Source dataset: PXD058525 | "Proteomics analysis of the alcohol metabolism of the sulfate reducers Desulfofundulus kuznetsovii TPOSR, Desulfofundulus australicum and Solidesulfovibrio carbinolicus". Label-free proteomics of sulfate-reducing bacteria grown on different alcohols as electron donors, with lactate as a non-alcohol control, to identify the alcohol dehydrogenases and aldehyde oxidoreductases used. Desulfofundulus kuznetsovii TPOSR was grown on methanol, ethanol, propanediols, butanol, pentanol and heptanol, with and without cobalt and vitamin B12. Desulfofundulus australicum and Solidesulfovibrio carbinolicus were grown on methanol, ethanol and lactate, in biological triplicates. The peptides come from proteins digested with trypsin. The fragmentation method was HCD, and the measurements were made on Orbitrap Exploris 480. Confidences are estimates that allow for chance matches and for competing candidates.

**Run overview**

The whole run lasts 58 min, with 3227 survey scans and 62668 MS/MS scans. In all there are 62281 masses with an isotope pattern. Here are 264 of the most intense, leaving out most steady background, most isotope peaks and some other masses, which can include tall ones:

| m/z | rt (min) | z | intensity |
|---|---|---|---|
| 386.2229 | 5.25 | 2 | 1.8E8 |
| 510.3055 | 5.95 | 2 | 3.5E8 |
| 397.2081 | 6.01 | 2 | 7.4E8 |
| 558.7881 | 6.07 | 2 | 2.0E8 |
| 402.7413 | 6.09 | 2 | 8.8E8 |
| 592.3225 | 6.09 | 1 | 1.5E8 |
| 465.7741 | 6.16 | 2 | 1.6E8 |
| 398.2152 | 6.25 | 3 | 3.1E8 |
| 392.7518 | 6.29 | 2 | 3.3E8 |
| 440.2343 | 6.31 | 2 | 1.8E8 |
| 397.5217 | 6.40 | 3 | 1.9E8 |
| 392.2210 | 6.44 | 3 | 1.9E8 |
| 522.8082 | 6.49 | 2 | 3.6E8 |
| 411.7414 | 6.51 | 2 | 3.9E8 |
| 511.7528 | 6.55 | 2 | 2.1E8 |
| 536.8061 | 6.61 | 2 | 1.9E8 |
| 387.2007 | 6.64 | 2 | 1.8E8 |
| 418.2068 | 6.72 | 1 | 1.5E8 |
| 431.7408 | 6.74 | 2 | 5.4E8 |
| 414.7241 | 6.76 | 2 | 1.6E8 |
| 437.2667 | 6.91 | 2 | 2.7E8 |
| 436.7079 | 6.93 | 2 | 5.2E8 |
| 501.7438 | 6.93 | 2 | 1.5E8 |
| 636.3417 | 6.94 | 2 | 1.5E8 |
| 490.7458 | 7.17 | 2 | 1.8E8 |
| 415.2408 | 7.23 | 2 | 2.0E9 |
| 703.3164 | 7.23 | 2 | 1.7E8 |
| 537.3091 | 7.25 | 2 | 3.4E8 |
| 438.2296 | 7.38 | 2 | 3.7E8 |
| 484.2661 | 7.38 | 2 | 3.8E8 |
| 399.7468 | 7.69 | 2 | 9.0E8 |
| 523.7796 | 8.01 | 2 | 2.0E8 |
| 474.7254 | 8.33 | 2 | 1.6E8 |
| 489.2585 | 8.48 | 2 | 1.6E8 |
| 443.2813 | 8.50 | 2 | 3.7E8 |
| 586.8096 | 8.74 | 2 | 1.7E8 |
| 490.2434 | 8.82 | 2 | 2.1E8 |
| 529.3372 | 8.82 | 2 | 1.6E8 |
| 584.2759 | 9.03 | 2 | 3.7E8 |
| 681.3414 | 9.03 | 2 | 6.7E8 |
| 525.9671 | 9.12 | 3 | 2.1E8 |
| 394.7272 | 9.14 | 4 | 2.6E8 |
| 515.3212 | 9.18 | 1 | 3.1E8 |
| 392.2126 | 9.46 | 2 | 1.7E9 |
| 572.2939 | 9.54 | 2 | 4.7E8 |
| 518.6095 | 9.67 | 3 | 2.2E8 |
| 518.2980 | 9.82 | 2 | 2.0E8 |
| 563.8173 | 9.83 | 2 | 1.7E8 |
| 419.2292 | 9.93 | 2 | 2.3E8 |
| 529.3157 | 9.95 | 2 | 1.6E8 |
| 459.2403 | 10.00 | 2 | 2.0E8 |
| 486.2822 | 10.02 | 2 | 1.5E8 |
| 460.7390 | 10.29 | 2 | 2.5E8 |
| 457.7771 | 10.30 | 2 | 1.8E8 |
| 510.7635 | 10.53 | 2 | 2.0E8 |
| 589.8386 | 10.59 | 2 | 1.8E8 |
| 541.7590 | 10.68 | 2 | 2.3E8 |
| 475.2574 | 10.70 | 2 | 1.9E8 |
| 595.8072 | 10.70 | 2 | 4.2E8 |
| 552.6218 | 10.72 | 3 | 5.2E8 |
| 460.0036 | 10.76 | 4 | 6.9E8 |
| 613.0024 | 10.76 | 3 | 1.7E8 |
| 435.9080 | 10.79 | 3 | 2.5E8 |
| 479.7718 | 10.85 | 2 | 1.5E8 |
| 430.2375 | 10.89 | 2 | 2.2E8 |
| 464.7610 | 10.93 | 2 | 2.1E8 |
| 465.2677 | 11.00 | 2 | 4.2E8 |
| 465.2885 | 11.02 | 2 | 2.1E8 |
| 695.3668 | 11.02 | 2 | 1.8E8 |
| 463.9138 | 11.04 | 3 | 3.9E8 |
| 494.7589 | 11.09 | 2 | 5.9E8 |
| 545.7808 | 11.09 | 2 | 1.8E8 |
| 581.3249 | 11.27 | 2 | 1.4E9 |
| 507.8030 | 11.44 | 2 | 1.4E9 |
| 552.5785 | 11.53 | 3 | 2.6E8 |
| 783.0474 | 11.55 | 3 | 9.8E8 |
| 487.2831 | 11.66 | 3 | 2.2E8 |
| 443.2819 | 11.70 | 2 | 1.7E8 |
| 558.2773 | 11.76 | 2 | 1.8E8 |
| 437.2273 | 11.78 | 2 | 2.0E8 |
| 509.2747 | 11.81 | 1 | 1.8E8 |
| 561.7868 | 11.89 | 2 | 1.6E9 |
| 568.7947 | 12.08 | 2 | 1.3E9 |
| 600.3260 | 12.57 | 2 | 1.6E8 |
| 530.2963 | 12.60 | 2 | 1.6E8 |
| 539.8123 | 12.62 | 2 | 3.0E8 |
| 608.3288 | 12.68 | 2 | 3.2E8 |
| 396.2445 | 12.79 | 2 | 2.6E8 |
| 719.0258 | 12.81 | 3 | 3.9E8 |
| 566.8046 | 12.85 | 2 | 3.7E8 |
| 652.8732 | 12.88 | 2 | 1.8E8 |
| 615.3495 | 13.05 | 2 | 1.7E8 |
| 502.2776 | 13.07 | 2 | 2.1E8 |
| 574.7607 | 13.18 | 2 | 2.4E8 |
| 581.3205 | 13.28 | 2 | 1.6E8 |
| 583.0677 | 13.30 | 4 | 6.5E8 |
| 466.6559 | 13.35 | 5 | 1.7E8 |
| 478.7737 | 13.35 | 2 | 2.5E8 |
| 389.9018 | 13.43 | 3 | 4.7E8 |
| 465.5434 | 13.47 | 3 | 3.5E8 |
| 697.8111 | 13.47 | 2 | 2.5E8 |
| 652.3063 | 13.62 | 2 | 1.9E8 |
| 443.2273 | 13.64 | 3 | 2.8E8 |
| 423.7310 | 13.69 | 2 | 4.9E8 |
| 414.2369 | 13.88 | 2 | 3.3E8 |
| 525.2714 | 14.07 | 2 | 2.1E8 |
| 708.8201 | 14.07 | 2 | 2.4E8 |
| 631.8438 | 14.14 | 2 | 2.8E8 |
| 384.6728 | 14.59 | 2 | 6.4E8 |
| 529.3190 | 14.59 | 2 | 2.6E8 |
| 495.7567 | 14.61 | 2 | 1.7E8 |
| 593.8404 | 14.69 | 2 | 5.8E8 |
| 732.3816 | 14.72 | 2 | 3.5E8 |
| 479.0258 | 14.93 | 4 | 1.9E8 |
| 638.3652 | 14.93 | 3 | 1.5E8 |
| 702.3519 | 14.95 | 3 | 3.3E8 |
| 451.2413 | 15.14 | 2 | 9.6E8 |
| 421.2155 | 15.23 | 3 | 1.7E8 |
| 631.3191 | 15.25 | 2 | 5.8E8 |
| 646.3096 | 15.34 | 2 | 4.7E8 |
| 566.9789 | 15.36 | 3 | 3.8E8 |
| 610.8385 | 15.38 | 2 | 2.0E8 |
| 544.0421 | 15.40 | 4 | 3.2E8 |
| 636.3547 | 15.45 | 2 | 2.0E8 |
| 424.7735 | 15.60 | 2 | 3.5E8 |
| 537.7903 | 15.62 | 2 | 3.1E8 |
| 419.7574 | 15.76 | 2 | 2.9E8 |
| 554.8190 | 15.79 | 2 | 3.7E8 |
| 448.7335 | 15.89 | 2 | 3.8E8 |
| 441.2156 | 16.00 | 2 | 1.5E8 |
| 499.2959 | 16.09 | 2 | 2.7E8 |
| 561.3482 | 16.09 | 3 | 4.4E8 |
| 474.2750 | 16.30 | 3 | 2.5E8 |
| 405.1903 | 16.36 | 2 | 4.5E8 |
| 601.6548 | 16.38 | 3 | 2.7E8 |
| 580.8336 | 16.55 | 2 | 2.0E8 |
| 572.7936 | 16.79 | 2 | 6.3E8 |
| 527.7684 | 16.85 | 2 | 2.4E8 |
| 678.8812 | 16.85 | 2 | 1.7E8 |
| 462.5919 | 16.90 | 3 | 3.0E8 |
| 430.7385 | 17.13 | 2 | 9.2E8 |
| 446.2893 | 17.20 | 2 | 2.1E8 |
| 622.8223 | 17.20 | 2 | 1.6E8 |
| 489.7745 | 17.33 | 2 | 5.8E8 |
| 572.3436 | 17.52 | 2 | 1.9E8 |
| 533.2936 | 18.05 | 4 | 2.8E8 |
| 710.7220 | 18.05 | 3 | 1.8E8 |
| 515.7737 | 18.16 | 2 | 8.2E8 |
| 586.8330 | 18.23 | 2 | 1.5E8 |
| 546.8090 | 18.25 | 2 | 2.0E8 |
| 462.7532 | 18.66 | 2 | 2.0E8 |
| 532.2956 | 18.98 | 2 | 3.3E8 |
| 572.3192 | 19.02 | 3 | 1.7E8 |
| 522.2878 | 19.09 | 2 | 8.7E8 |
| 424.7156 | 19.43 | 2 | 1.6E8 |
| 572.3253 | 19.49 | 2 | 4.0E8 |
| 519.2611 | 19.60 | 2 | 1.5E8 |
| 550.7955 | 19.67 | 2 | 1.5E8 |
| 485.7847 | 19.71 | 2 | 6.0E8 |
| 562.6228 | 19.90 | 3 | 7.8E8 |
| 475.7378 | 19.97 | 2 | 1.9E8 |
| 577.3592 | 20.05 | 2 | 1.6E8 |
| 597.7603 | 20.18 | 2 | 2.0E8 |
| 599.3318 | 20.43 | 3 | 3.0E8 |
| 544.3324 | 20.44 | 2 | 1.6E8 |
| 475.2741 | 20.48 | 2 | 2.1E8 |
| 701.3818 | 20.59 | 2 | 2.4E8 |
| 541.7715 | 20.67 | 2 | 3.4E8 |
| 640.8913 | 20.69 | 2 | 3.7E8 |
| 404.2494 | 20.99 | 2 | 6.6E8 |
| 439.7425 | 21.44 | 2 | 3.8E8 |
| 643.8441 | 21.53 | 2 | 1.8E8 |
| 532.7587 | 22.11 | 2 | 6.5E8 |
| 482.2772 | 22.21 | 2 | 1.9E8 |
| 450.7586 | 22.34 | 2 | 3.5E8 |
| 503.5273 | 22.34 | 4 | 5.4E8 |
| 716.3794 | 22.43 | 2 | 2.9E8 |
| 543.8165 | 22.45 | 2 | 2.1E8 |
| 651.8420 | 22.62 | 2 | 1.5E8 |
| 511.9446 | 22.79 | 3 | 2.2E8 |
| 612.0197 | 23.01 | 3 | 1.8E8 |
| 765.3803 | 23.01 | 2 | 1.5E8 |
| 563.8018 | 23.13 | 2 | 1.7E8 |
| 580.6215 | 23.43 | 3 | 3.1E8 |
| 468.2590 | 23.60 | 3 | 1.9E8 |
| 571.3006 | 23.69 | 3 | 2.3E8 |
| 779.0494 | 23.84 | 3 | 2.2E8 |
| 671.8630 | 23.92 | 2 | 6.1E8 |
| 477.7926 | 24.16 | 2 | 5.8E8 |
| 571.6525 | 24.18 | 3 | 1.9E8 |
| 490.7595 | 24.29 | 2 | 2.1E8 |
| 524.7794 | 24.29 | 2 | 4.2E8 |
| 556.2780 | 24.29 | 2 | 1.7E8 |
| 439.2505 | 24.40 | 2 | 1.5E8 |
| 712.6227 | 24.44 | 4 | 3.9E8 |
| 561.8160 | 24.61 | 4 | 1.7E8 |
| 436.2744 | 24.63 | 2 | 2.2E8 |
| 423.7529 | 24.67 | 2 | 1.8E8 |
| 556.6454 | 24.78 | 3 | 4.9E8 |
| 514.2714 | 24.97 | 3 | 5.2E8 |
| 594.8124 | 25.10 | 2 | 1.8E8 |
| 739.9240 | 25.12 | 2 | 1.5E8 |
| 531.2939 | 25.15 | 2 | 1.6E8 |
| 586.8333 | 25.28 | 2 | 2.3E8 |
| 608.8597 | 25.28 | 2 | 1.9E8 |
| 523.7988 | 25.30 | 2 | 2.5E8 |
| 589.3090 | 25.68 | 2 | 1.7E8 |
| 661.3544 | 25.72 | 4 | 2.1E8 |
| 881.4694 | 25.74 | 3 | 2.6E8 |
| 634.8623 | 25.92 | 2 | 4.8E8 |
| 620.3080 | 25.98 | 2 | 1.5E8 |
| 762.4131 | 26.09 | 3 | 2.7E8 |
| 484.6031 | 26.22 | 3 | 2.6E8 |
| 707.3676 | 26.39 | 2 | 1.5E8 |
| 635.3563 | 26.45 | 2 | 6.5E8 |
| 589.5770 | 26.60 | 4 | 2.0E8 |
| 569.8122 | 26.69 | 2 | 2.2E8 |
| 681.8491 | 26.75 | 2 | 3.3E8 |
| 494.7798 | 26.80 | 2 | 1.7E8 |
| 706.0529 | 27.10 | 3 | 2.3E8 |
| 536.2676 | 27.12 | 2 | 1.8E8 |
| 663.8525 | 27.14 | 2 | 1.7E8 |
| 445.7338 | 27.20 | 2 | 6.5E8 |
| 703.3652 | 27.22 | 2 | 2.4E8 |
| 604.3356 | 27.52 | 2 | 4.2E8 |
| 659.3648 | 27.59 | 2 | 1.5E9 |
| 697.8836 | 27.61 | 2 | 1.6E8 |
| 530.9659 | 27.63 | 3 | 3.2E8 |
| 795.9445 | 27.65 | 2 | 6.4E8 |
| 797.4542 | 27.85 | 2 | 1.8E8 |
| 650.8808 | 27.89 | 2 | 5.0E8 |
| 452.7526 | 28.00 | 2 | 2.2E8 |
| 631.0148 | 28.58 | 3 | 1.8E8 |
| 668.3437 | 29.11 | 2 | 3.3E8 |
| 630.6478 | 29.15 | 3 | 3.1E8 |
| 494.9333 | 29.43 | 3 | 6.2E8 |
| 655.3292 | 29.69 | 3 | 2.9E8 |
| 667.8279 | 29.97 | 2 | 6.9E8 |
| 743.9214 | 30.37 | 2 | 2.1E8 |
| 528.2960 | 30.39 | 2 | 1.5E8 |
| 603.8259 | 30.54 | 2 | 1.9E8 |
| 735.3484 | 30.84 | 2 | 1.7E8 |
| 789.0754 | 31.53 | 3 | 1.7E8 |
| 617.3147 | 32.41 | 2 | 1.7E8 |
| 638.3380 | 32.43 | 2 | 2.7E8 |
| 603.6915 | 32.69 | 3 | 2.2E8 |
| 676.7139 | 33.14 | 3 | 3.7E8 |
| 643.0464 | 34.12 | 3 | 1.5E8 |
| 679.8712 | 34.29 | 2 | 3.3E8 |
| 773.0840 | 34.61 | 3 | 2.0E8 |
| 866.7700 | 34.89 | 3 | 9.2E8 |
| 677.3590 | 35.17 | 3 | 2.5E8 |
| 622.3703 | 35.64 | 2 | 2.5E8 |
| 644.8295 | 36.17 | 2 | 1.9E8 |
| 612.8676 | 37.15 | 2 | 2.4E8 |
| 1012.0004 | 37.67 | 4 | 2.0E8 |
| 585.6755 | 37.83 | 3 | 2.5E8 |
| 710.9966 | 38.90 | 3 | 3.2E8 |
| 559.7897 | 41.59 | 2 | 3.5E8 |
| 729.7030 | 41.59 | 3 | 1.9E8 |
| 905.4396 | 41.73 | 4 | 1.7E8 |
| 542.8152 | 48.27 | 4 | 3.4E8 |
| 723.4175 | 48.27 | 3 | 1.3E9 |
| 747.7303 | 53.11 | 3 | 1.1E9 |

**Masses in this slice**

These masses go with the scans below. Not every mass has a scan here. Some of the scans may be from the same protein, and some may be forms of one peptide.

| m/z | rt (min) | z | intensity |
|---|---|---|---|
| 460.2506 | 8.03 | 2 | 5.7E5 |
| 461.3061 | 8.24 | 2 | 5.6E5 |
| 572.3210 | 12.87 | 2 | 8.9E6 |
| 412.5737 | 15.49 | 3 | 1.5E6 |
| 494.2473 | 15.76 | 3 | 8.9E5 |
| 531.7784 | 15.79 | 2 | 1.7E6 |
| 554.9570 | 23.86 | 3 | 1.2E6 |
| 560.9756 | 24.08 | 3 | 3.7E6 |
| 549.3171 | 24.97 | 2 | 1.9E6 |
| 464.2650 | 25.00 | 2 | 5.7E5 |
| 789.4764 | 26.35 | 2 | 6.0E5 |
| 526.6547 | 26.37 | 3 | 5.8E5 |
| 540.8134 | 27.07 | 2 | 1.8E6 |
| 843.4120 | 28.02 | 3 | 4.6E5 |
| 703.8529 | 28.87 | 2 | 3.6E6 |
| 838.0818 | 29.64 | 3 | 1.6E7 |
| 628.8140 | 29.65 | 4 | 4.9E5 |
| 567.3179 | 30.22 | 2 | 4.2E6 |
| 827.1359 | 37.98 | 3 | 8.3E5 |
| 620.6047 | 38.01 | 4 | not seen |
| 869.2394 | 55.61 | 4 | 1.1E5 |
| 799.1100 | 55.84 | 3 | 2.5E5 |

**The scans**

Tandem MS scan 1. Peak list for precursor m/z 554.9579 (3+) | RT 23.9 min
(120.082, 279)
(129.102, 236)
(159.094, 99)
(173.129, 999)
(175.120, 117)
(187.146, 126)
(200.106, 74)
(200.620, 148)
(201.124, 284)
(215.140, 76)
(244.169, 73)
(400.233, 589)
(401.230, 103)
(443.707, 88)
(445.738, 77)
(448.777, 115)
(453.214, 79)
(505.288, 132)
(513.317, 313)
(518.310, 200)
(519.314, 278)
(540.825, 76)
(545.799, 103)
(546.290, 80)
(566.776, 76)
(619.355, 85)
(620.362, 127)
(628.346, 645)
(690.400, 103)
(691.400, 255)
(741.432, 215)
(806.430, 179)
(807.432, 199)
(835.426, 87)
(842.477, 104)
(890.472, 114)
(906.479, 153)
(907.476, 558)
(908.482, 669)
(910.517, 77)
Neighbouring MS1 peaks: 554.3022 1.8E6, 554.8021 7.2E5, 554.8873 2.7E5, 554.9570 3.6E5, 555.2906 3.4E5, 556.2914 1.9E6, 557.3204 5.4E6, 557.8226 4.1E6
Fragment annotation: y1 (175.120), y4 (400.233), y4++ (200.620), y5 (513.317), y6 (628.346), y7 (741.432), y8 (842.477), b11-H2O++ (566.776), Imm-F (120.082)
Best hit: QKDGSFSATLDLPAGR (very likely)

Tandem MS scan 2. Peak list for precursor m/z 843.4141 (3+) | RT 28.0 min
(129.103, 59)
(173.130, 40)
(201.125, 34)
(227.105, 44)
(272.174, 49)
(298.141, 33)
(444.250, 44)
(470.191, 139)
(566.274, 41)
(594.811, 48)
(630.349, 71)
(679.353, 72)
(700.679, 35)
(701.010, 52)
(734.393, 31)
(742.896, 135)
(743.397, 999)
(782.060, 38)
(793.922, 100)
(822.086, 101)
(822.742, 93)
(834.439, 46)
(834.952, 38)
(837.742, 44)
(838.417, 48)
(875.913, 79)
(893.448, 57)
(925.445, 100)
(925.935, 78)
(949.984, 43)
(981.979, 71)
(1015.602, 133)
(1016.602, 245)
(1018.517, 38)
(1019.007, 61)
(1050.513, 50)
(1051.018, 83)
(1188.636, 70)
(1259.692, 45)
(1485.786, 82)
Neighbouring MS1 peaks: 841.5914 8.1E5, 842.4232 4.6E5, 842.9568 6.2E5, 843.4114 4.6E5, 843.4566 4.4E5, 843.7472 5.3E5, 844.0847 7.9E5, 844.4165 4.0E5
Fragment annotation: y8++ (444.250), y10++ (594.811), y15++ (875.913), y16++ (925.445), y17++ (981.979), y18++ (1050.513), b6 (566.274), b7 (679.353), y16-CH4SO++ (893.448), y17-CH4SO++ (949.984), y18-CH4SO++ (1018.517), parent-CH4SO+++ (822.086), parent-NH3+++ (837.742), y18++ 13C (1051.018)
Best hit: NASGVHLVGEFNDWDVAAAPM[Oxidation]RR (very likely)

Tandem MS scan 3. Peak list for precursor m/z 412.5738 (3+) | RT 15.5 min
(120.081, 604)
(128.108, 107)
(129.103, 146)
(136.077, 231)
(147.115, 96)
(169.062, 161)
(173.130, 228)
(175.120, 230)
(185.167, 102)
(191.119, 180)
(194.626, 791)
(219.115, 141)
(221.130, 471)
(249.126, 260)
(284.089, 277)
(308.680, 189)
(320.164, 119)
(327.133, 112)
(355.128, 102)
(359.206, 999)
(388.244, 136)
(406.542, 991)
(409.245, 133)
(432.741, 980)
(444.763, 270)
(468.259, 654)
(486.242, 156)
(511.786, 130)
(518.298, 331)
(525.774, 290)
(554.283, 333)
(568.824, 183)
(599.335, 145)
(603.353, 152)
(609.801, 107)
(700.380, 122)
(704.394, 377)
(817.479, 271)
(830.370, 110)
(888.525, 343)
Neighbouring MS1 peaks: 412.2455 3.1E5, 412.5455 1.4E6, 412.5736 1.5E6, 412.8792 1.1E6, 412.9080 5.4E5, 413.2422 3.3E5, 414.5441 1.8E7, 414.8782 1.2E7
Fragment annotation: y1 (147.115), y5 (603.353), y6 (704.394), y7 (817.479), y7++ (409.245), y8 (888.525), y8++ (444.763), y9++ (518.298), y10++ (568.824), y1-H2O (129.103), a2 (173.130), internal TFA (320.164), Imm-F (120.081)
Best hit: VTFALTKEQAK (near certain)

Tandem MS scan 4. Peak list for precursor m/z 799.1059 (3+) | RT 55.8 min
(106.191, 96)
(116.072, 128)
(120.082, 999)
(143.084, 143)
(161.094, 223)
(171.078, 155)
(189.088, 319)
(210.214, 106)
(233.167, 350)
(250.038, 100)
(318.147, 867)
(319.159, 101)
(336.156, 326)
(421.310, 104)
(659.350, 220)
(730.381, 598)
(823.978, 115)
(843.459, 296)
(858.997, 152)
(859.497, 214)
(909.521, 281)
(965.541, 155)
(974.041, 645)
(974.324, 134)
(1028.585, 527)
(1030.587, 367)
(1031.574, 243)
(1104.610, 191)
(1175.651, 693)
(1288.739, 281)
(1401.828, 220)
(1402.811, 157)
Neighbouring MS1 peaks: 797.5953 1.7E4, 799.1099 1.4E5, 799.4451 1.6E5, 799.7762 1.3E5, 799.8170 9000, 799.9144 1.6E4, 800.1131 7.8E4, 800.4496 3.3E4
Fragment annotation: y6 (730.381), y7 (843.459), y9 (1028.585), y10 (1175.651), y11 (1288.739), y12 (1401.828), y15++ (858.997), y16++ (909.521), y17++ (974.041), y18++ (1030.587), b2 (189.088), b3 (336.156), y17-NH3++ (965.541), b2-H2O (171.078), b3-H2O (318.147), a2 (161.094), Imm-F (120.082), y15++ 13C (859.497)
Best hit: STFIETAMLLIFGKLPSLEER (near certain)

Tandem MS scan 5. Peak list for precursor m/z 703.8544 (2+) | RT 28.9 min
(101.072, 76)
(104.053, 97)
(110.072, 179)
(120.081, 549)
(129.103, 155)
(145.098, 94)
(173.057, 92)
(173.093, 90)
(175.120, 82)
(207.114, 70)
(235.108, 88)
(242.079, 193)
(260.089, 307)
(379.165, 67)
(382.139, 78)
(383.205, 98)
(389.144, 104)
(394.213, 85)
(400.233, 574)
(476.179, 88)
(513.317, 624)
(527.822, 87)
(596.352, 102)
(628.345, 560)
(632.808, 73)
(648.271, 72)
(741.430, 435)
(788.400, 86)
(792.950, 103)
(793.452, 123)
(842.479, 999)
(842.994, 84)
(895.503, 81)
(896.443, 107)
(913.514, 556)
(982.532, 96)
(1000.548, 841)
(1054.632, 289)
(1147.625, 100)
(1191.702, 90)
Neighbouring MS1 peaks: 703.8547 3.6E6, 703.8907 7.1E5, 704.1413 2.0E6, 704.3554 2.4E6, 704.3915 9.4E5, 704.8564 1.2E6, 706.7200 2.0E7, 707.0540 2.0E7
Relative to scan 1, the neutral mass is about 256.16 Da lighter. Recurring here: scan 1's y1, y4, y5, y6, y7 and y8.
Fragment annotation: y1 (175.120), y4 (400.233), y5 (513.317), y6 (628.345), y7 (741.430), y8 (842.479), y9 (913.514), y10 (1000.548), y11 (1147.625), b2 (173.057), b3 (260.089), y4-NH3 (383.205), y9-H2O (895.503), y10-H2O (982.532), b3-H2O (242.079), b4-H2O (389.144), b5-H2O (476.179), b7-H2O (648.271), internal AT-CO (145.098), internal AT (173.093), internal SF-CO (207.114), internal SF (235.108), internal GSFS (379.165), Imm-F (120.081)
Best hit: DGSFSATLDLPAGR (near certain)

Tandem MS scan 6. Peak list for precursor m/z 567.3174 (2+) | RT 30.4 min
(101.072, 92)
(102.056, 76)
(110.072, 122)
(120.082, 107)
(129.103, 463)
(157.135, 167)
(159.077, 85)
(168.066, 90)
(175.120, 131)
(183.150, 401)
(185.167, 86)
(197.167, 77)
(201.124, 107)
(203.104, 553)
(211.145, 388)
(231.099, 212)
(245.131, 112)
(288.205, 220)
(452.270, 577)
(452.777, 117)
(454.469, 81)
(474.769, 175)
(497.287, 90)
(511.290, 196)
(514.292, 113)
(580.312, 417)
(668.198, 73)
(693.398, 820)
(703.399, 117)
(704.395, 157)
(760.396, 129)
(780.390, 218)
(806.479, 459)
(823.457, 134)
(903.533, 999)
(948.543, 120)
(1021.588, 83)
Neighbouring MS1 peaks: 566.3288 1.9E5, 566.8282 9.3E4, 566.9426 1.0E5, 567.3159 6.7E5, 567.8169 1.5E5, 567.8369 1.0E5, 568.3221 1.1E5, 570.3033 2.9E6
Fragment annotation: y1 (175.120), y2 (288.205), y4 (580.312), y5 (693.398), y6 (806.479), y7 (903.533), y7++ (452.270), b2 (231.099), a2 (203.104), internal PL-CO (183.150), internal PL (211.145), Imm-E (102.056)
Best hit: TEPLLYELR (near certain)

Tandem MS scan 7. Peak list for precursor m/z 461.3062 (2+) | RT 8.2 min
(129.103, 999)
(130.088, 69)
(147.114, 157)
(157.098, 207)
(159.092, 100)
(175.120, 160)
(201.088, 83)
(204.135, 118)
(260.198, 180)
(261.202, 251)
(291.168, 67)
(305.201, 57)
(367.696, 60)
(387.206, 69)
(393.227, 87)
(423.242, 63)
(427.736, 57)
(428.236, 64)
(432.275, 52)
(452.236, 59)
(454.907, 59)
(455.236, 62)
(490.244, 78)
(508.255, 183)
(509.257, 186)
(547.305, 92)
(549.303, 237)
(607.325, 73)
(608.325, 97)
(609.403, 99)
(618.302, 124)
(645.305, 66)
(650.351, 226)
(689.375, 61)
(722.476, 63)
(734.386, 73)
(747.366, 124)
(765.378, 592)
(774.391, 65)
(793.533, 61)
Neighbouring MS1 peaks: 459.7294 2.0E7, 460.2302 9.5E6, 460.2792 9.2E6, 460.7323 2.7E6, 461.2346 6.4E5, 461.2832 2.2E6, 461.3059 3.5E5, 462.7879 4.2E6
Fragment annotation: y1 (175.120), y6 (722.476), b4-H2O (432.275)
Best hit: KAIHALLR (toss-up)

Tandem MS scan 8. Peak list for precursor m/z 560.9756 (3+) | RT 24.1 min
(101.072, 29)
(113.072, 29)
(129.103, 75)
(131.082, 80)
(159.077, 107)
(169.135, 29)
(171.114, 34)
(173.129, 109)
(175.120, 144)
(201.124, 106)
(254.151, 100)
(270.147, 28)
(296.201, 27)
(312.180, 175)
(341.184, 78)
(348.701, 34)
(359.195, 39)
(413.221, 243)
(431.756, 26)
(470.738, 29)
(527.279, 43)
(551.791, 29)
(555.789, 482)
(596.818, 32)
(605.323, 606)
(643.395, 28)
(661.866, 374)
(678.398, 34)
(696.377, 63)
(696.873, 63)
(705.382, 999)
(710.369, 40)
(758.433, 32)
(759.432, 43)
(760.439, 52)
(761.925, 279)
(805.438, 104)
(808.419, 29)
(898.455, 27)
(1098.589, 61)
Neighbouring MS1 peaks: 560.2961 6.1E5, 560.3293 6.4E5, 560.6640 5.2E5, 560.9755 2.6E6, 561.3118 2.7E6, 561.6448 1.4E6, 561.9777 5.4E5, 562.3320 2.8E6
Fragment annotation: y1 (175.120), y2 (312.180), y5++ (348.701), y6++ (413.221), y7++ (470.738), y8++ (527.279), y9++ (555.789), y10++ (605.323), y11++ (661.866), y12++ (705.382), y13++ (761.925), y14++ (805.438), b2 (159.077), b4 (359.195), y12-H2O++ (696.377), y12-NH3++ (696.873), b3-H2O (254.151), b4-H2O (341.184), a2 (131.082), internal GL (171.114), internal SL-CO (173.129), internal SL (201.124)
Best hit: ASLSLVGLDERVEHR (near certain)

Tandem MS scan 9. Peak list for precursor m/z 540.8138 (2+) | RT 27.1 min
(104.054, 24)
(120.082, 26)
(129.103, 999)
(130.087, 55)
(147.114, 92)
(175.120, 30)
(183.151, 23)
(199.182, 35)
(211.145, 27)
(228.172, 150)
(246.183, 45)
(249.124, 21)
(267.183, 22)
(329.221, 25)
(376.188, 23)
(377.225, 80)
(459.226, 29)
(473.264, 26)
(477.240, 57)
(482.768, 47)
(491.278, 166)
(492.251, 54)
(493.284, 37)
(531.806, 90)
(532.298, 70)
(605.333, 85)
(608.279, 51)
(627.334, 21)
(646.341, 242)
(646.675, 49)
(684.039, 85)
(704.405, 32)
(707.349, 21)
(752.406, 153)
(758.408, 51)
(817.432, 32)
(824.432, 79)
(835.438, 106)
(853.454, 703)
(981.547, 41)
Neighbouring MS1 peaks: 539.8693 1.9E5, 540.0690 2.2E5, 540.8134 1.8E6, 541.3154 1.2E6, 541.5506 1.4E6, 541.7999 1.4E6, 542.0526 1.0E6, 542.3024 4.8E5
Fragment annotation: y1 (147.114), y2 (246.183), y3 (377.225), y4 (492.251), y5 (605.333), y6 (752.406), y7 (853.454), y8 (981.547), y8++ (491.278), b2 (228.172), b3 (329.221), b6 (704.405), b7 (835.438), y1-H2O (129.103), y1-NH3 (130.087), y8-NH3++ (482.768), b2-NH3 (211.145), b7-H2O (817.432), parent-H2O++ (531.806), parent-NH3++ (532.298), internal TF (249.124), internal FLD (376.188), internal LDMV (459.226), internal TFLD (477.240), Imm-M (104.054), Imm-F (120.082)
Best hit: VKTFLDMVK (near certain)

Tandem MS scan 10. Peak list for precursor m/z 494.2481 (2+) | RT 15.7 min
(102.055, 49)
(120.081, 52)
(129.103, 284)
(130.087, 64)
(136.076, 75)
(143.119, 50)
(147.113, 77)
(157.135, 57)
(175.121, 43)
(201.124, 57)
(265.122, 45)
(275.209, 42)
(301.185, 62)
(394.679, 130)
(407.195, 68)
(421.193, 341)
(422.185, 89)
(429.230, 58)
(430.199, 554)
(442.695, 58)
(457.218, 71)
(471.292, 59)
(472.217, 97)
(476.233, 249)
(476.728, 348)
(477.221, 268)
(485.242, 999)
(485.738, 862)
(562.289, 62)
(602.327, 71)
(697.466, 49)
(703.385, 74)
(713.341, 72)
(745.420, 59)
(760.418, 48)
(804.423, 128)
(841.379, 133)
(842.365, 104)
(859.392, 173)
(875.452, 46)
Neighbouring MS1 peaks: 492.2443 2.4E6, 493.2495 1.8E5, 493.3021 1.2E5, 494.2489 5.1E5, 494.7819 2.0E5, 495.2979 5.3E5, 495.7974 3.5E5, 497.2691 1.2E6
Fragment annotation: no assignments
Best hit: unassigned

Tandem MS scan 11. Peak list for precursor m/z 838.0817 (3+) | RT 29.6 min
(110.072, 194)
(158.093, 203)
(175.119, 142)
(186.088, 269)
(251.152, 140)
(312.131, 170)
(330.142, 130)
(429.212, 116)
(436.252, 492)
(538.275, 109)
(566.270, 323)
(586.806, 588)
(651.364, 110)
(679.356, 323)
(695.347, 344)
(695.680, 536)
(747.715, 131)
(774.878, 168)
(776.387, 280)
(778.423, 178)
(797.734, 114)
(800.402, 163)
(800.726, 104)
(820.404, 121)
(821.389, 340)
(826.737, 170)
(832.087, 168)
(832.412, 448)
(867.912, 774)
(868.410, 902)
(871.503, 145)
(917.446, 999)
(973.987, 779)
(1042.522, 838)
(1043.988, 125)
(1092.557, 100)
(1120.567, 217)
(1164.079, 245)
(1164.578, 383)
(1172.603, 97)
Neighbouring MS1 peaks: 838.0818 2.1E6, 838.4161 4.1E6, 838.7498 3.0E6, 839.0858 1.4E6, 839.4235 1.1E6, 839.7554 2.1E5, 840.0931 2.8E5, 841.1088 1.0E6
Against scan 2, the neutral mass is about 16.00 Da lighter. The peaks in common include scan 2's b6 and b7. Moved by the same mass, divided by the ion's charge: that scan's y8++ to 436.252, y10++ to 586.806, y15++ to 867.912, y16++ to 917.446, y17++ to 973.987.
Fragment annotation: y1 (175.119), y8 (871.503), y8++ (436.252), y10 (1172.603), y10++ (586.806), y13++ (774.878), y15++ (867.912), y16++ (917.446), y17++ (973.987), y18++ (1042.522), y20++ (1120.567), y21++ (1164.079), y21+++ (776.387), b2 (186.088), b4 (330.142), b5 (429.212), b6 (566.270), b7 (679.356), b8 (778.423), b4-H2O (312.131), a2 (158.093), a6 (538.275), a7 (651.364), parent-H2O+++ (832.087), parent-NH3+++ (832.412), internal HL (251.152), Imm-H (110.072), y15++ 13C (868.410), y21++ 13C (1164.578)
Best hit: NASGVHLVGEFNDWDVAAAPMRR (near certain)

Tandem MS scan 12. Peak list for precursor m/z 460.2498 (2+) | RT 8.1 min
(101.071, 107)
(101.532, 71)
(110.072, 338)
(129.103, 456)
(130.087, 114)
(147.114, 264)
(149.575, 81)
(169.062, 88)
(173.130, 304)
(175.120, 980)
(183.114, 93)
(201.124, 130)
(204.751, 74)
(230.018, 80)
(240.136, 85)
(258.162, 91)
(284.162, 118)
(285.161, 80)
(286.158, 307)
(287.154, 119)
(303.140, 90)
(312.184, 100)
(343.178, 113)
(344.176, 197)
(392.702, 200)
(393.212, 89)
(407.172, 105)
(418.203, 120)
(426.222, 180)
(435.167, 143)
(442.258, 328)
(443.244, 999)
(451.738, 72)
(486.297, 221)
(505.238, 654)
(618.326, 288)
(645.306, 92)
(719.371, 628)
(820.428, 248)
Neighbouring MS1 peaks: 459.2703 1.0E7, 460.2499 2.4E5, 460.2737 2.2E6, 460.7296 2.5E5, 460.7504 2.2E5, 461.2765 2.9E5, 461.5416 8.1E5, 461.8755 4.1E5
Fragment annotation: y1 (175.120), y4 (418.203), y5 (505.238), y6 (618.326), y7 (719.371), y8 (820.428), b2 (201.124), y3-H2O (343.178), b2-H2O (183.114), b3-H2O (284.162), a2 (173.130), parent-NH3++ (451.738)
Best hit: VTTLSGGER (near certain)

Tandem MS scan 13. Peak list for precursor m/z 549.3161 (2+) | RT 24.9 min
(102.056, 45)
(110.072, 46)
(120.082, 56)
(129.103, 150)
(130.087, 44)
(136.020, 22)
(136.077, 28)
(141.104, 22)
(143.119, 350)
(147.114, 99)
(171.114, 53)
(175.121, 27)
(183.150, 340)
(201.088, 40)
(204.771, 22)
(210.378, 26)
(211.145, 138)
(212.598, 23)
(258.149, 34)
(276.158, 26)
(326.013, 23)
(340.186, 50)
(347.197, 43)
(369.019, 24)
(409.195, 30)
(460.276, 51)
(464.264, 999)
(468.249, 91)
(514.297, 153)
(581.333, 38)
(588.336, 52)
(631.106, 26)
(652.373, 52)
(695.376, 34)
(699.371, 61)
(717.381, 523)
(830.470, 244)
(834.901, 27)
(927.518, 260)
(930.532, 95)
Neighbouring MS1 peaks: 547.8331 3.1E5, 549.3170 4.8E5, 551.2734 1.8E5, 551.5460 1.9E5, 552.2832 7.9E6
Fragment annotation: y1 (147.114), y2 (276.158), y3 (347.197), y4 (460.276), y5 (588.336), y6 (717.381), y7 (830.470), y8 (927.518), y8++ (464.264), b2 (171.114), y1-H2O (129.103), y1-NH3 (130.087), y2-H2O (258.149), y6-H2O (699.371), a2 (143.119), internal IP-CO (183.150), internal AE (201.088), internal IP (211.145), internal PIE (340.186), internal PIEQ (468.249), internal PIEQL (581.333), internal PIEQLA (652.373), Imm-E (102.056)
Best hit: GIPIEQLAEK (near certain)

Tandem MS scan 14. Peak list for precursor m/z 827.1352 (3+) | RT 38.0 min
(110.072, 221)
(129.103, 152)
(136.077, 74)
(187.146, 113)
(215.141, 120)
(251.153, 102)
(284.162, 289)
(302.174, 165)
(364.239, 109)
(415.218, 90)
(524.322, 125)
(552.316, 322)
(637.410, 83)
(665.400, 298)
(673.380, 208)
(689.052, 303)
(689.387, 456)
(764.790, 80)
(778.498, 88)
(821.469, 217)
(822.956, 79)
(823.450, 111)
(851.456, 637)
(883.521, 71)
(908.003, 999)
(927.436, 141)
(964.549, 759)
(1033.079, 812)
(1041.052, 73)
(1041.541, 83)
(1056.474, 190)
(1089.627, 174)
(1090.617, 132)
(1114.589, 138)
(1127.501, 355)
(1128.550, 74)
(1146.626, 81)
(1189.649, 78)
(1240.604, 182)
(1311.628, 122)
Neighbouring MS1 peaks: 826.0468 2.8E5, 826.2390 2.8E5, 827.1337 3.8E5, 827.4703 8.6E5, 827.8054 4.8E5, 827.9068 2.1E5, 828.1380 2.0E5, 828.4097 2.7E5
Fragment annotation: y11 (1189.649), y12++ (673.380), y15++ (822.956), y16++ (851.456), y17++ (908.003), y18++ (964.549), y19++ (1033.079), y20++ (1089.627), b3 (302.174), b5 (552.316), b6 (665.400), b7 (778.498), b3-H2O (284.162), a5 (524.322), a6 (637.410), parent-NH3+++ (821.469), internal LH (251.153), internal LLH (364.239), Imm-H (110.072)
Best hit: STLLHLLGALDRPTSGQILFNGR (very likely)
Probably mixed in: TLEALAEDDFFVER [z=2] - b2 (215.141), y7 (927.436), y8 (1056.474), y10 (1240.604), y11 (1311.628)

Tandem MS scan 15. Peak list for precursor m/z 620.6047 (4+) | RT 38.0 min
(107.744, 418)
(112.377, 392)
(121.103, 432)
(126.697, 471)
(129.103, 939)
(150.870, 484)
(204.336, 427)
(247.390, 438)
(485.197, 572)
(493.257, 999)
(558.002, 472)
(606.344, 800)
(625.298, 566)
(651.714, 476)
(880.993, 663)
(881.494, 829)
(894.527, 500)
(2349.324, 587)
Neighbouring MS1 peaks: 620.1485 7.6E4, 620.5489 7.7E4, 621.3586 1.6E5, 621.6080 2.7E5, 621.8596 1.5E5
Fragment annotation: y4 (493.257), y5 (606.344), b17++ (880.993), b17++ 13C (881.494)
Best hit: STLLHLLGALDRPTSGQILFNGR (toss-up)

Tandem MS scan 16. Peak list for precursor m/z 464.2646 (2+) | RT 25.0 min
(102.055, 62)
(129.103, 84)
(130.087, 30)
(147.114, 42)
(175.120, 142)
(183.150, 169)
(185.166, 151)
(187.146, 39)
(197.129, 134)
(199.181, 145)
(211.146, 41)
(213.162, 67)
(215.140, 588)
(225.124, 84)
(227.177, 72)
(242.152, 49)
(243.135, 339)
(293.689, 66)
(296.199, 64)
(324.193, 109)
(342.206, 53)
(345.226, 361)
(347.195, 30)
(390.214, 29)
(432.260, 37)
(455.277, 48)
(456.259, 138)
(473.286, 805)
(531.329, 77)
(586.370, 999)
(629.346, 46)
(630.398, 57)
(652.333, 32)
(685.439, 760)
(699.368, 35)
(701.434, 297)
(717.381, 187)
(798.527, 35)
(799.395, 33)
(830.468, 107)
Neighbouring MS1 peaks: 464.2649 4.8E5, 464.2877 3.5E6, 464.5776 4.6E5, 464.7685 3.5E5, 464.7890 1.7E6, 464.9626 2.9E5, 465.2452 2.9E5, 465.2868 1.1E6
Relative to scan 13, this peptide measures about 170.10 Da lighter. Recurring here: that scan's y1, y3, y6 and y7.
Fragment annotation: y1 (147.114), y3 (347.195), y6 (717.381), y7 (830.468), b2 (211.146), y1-H2O (129.103), y1-NH3 (130.087), y6-H2O (699.368), a2 (183.150), Imm-E (102.055)
Best hit: PIEQLAEK (likely)

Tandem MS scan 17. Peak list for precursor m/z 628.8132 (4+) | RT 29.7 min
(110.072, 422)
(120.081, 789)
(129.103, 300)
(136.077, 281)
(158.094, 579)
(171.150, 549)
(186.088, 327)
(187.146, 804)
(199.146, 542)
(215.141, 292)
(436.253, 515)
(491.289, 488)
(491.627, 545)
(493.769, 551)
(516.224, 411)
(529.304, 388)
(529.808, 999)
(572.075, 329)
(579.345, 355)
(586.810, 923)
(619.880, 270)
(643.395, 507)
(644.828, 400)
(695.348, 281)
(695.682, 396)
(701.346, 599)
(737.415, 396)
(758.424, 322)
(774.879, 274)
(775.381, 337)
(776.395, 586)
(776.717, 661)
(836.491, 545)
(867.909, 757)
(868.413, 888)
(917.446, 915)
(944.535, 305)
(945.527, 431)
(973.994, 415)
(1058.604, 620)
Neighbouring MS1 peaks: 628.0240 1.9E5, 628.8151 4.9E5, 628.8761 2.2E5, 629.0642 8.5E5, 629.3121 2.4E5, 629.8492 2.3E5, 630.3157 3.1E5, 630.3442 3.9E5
The same neutral mass as scan 11, at another charge and at about the same time. The peaks in common include scan 11's b2, y8++, y10++, y13++, y15++, y16++, y17++ and y21+++.
Fragment annotation: y8++ (436.253), y9++ (493.769), y10++ (586.810), y12++ (701.346), y13++ (774.879), y15++ (867.909), y16++ (917.446), y17++ (973.994), y18+++ (695.348), y21+++ (776.395), b2 (186.088), a2 (158.094), Imm-H (110.072), Imm-F (120.081), y18+++ 13C (695.682), y13++ 13C (775.381), y15++ 13C (868.413)
Best hit: NASGVHLVGEFNDWDVAAAPMRR (very likely)

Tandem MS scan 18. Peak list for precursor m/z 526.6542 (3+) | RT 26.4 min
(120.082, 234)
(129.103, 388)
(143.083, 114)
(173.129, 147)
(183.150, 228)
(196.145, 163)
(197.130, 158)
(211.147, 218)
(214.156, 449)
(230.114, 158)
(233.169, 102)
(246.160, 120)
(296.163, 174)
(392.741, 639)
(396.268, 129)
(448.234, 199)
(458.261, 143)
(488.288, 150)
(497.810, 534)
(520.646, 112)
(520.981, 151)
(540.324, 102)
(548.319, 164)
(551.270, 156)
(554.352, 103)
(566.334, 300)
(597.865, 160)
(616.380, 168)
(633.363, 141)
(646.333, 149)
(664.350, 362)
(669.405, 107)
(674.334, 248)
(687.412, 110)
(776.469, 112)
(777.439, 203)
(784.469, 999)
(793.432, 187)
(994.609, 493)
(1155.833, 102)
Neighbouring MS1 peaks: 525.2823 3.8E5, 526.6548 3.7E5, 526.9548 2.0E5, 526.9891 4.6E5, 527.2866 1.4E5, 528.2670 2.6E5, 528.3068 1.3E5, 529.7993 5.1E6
Fragment annotation: y2 (246.160), y4 (488.288), y5 (616.380), y6 (687.412), y7 (784.469), y7++ (392.741), y9 (994.609), y9++ (497.810), y10++ (554.352), y11++ (597.865), y6-H2O (669.405), b3-NH3 (296.163), b6-H2O (566.334), b8-H2O (776.469), b8-NH3 (777.439), a2 (214.156), parent-H2O+++ (520.646), parent-NH3+++ (520.981), internal AA (143.083), internal LP-CO (183.150), internal LP (211.147), internal AAS (230.114)
Best hit: QIAASLPLPAKLEAR (near certain)

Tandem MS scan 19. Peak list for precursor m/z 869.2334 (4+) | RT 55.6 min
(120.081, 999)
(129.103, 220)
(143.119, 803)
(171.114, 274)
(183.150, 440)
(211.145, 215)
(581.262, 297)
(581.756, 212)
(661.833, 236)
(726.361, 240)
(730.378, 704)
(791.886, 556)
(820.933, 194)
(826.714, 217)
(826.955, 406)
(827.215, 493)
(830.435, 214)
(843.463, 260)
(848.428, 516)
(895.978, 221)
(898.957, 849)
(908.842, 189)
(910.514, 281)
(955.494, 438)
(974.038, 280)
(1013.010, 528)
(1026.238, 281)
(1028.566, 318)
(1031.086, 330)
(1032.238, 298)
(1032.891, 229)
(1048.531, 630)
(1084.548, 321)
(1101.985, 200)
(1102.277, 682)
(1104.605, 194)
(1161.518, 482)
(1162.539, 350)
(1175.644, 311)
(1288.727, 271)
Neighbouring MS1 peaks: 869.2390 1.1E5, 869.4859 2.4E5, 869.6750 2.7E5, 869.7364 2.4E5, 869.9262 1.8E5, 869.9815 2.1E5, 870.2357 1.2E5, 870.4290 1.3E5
Relative to scan 4, the neutral mass is about 1078.61 Da heavier. Shared peaks include that scan's y6, y7, y9, y10, y11 and y17++.
Fragment annotation: y6 (730.378), y7 (843.463), y9 (1028.566), y10 (1175.644), y11 (1288.727), y17++ (974.038), b2 (171.114), a2 (143.119), Imm-F (120.081)
Best hit: GIPIEQLAEKSTFIETAMLLIFGKLPSLEER (toss-up)

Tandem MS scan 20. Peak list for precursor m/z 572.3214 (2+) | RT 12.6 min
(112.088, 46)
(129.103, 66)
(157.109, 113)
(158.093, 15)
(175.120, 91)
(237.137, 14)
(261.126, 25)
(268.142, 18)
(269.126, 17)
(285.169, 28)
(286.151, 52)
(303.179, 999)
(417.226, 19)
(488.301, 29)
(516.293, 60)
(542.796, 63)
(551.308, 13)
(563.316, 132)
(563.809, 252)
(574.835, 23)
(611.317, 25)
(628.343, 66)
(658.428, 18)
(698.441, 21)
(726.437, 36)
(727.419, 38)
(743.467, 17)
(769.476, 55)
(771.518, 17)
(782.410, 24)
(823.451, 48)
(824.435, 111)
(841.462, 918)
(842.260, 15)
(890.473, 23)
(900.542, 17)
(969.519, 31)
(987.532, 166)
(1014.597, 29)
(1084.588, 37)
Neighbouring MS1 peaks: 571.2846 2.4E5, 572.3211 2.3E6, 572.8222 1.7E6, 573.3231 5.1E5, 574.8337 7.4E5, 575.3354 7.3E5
Fragment annotation: y1 (175.120), y2 (303.179), y5 (628.343), y6 (727.419), y7 (890.473), y8 (987.532), b3 (417.226), b4 (516.293), b6 (726.437), b7 (841.462), b8 (969.519), y1-H2O (157.109), y1-NH3 (158.093), y2-H2O (285.169), y2-NH3 (286.151), y5-NH3 (611.317), b2-NH3 (237.137), b7-H2O (823.451), b7-NH3 (824.435), a4 (488.301), a6 (698.441), parent-H2O++ (563.316), parent-NH3++ (563.809), internal PY (261.126), Imm-R-NH3 (112.088)
Best hit: RPYVPLDQR (near certain)

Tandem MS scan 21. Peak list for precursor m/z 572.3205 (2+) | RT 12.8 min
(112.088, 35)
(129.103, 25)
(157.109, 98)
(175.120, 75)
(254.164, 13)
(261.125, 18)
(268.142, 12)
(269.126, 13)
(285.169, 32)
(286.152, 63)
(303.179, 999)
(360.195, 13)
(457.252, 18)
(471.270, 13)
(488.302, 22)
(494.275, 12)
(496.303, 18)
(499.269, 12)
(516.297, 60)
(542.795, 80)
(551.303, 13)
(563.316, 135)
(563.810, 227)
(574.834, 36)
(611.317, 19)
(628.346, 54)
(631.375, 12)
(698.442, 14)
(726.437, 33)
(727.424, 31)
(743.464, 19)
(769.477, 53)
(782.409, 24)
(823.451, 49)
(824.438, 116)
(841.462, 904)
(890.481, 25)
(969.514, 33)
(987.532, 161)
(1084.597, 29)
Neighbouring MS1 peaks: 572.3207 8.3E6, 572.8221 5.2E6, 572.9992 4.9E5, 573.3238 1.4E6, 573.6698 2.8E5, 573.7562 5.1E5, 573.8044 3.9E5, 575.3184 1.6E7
The same precursor as scan 20 and at about the same time. Recurring here: that scan's b6, b7, b8, y1, y2, y5, y7 and y8.
Fragment annotation: y1 (175.120), y2 (303.179), y5 (628.346), y7 (890.481), y8 (987.532), y8++ (494.275), b2 (254.164), b4 (516.297), b6 (726.437), b7 (841.462), b8 (969.514), y1-H2O (157.109), y2-H2O (285.169), y2-NH3 (286.152), y5-NH3 (611.317), b4-NH3 (499.269), b7-H2O (823.451), b7-NH3 (824.438), a4 (488.302), a6 (698.442), parent-H2O++ (563.316), parent-NH3++ (563.810), internal PY (261.125), internal PYV (360.195), Imm-R-NH3 (112.088)
Best hit: RPYVPLDQR (near certain)

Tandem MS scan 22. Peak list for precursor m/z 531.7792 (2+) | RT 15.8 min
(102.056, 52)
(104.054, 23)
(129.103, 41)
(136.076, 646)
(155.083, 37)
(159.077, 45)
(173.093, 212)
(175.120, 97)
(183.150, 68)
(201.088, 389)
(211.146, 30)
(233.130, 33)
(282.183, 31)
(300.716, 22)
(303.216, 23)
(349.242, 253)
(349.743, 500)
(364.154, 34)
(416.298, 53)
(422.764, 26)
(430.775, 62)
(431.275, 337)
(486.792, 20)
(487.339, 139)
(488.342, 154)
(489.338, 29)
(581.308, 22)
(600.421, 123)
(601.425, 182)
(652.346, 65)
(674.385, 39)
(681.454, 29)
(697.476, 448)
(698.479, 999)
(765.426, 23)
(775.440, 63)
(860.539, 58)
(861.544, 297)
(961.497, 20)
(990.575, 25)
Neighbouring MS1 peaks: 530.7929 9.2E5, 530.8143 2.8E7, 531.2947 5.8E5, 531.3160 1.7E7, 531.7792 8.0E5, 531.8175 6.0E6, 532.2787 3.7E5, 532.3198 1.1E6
Fragment annotation: y1 (175.120), y6 (674.385), y7 (775.440), y9 (961.497), b2 (159.077), Imm-E (102.056)
Best hit: TGETGTDILR (very likely)
Probably mixed in: AEYPLAIKR [z=2] - b2 (201.088), y2 (303.216), b3 (364.154), y3 (416.298), y4 (487.339), y5 (600.421), y6 (697.476), y7 (860.539)

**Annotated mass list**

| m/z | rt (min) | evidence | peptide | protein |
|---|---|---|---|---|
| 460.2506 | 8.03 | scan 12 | VTTLSGGER | ABC transporter ATP-binding protein (A0A4P6HIH9) |
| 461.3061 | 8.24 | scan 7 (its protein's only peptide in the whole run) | KAIHALLR (uncertain) | ABC transporter (A0A4P6HRR8), if the peptide is right (rests on one peptide) |
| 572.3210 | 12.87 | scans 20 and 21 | RPYVPLDQR | gltA |
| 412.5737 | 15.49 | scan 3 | VTFALTKEQAK | Glycoside hydrolase (A0A4P6HIM4) |
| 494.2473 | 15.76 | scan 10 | no label | - |
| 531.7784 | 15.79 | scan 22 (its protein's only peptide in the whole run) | TGETGTDILR | Transcriptional regulator (A0A4P6HTW6) (rests on one peptide) |
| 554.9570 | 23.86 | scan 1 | QKDGSFSATLDLPAGR | Glycoside hydrolase (A0A4P6HIM4) |
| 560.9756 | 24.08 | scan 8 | ASLSLVGLDERVEHR | ABC transporter ATP-binding protein (A0A4P6HIH9) |
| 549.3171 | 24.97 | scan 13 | GIPIEQLAEK | gltA |
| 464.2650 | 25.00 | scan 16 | PIEQLAEK (uncertain) | gltA, if the peptide is right |
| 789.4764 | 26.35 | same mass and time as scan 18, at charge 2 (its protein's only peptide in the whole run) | QIAASLPLPAKLEAR | Uncharacterized protein (A0A4P6HPY7) (rests on one peptide) |
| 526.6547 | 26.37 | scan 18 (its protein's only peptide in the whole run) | QIAASLPLPAKLEAR | Uncharacterized protein (A0A4P6HPY7) (rests on one peptide) |
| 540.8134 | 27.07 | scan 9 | VKTFLDMVK | gltA |
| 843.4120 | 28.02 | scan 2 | NASGVHLVGEFNDWDVAAAPM[Oxidation]RR | Glycoside hydrolase (A0A4P6HIM4) |
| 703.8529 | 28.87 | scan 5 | DGSFSATLDLPAGR | Glycoside hydrolase (A0A4P6HIM4) |
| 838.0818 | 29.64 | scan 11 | NASGVHLVGEFNDWDVAAAPMRR | Glycoside hydrolase (A0A4P6HIM4) |
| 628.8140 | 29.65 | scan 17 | NASGVHLVGEFNDWDVAAAPMRR | Glycoside hydrolase (A0A4P6HIM4) |
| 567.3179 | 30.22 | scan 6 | TEPLLYELR | ABC transporter ATP-binding protein (A0A4P6HIH9) |
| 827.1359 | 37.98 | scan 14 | STLLHLLGALDRPTSGQILFNGR | ABC transporter ATP-binding protein (A0A4P6HIH9) |
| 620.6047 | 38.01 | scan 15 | STLLHLLGALDRPTSGQILFNGR (uncertain) | ABC transporter ATP-binding protein (A0A4P6HIH9), if the peptide is right |
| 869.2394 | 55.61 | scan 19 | GIPIEQLAEKSTFIETAMLLIFGKLPSLEER (uncertain) | gltA, if the peptide is right |
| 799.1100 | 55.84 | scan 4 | STFIETAMLLIFGKLPSLEER | gltA |

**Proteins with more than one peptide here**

- Scans 1, 2, 3, 5, 11 and 17: 4 peptides of Glycoside hydrolase (C3Y92_03655, A0A4P6HIM4, Solidesulfovibrio carbinolicus). These scans cover residues 16-65 of its 102 residues.
- Scans 4, 9, 13, 20 and 21: 4 peptides of Citrate synthase (gltA, A0A4P6HLZ2, Solidesulfovibrio carbinolicus). These scans cover residues 72-102, 287-295 and 420-428 of its 428 residues. Scans 16 and 19 may belong here too.
- Scans 6, 8, 12 and 14: 4 peptides of ABC transporter ATP-binding protein (C3Y92_03385, A0A4P6HIH9, Solidesulfovibrio carbinolicus). These scans cover residues 2-10, 50-72 and 129-152 of its 233 residues. Scan 15 may belong here too.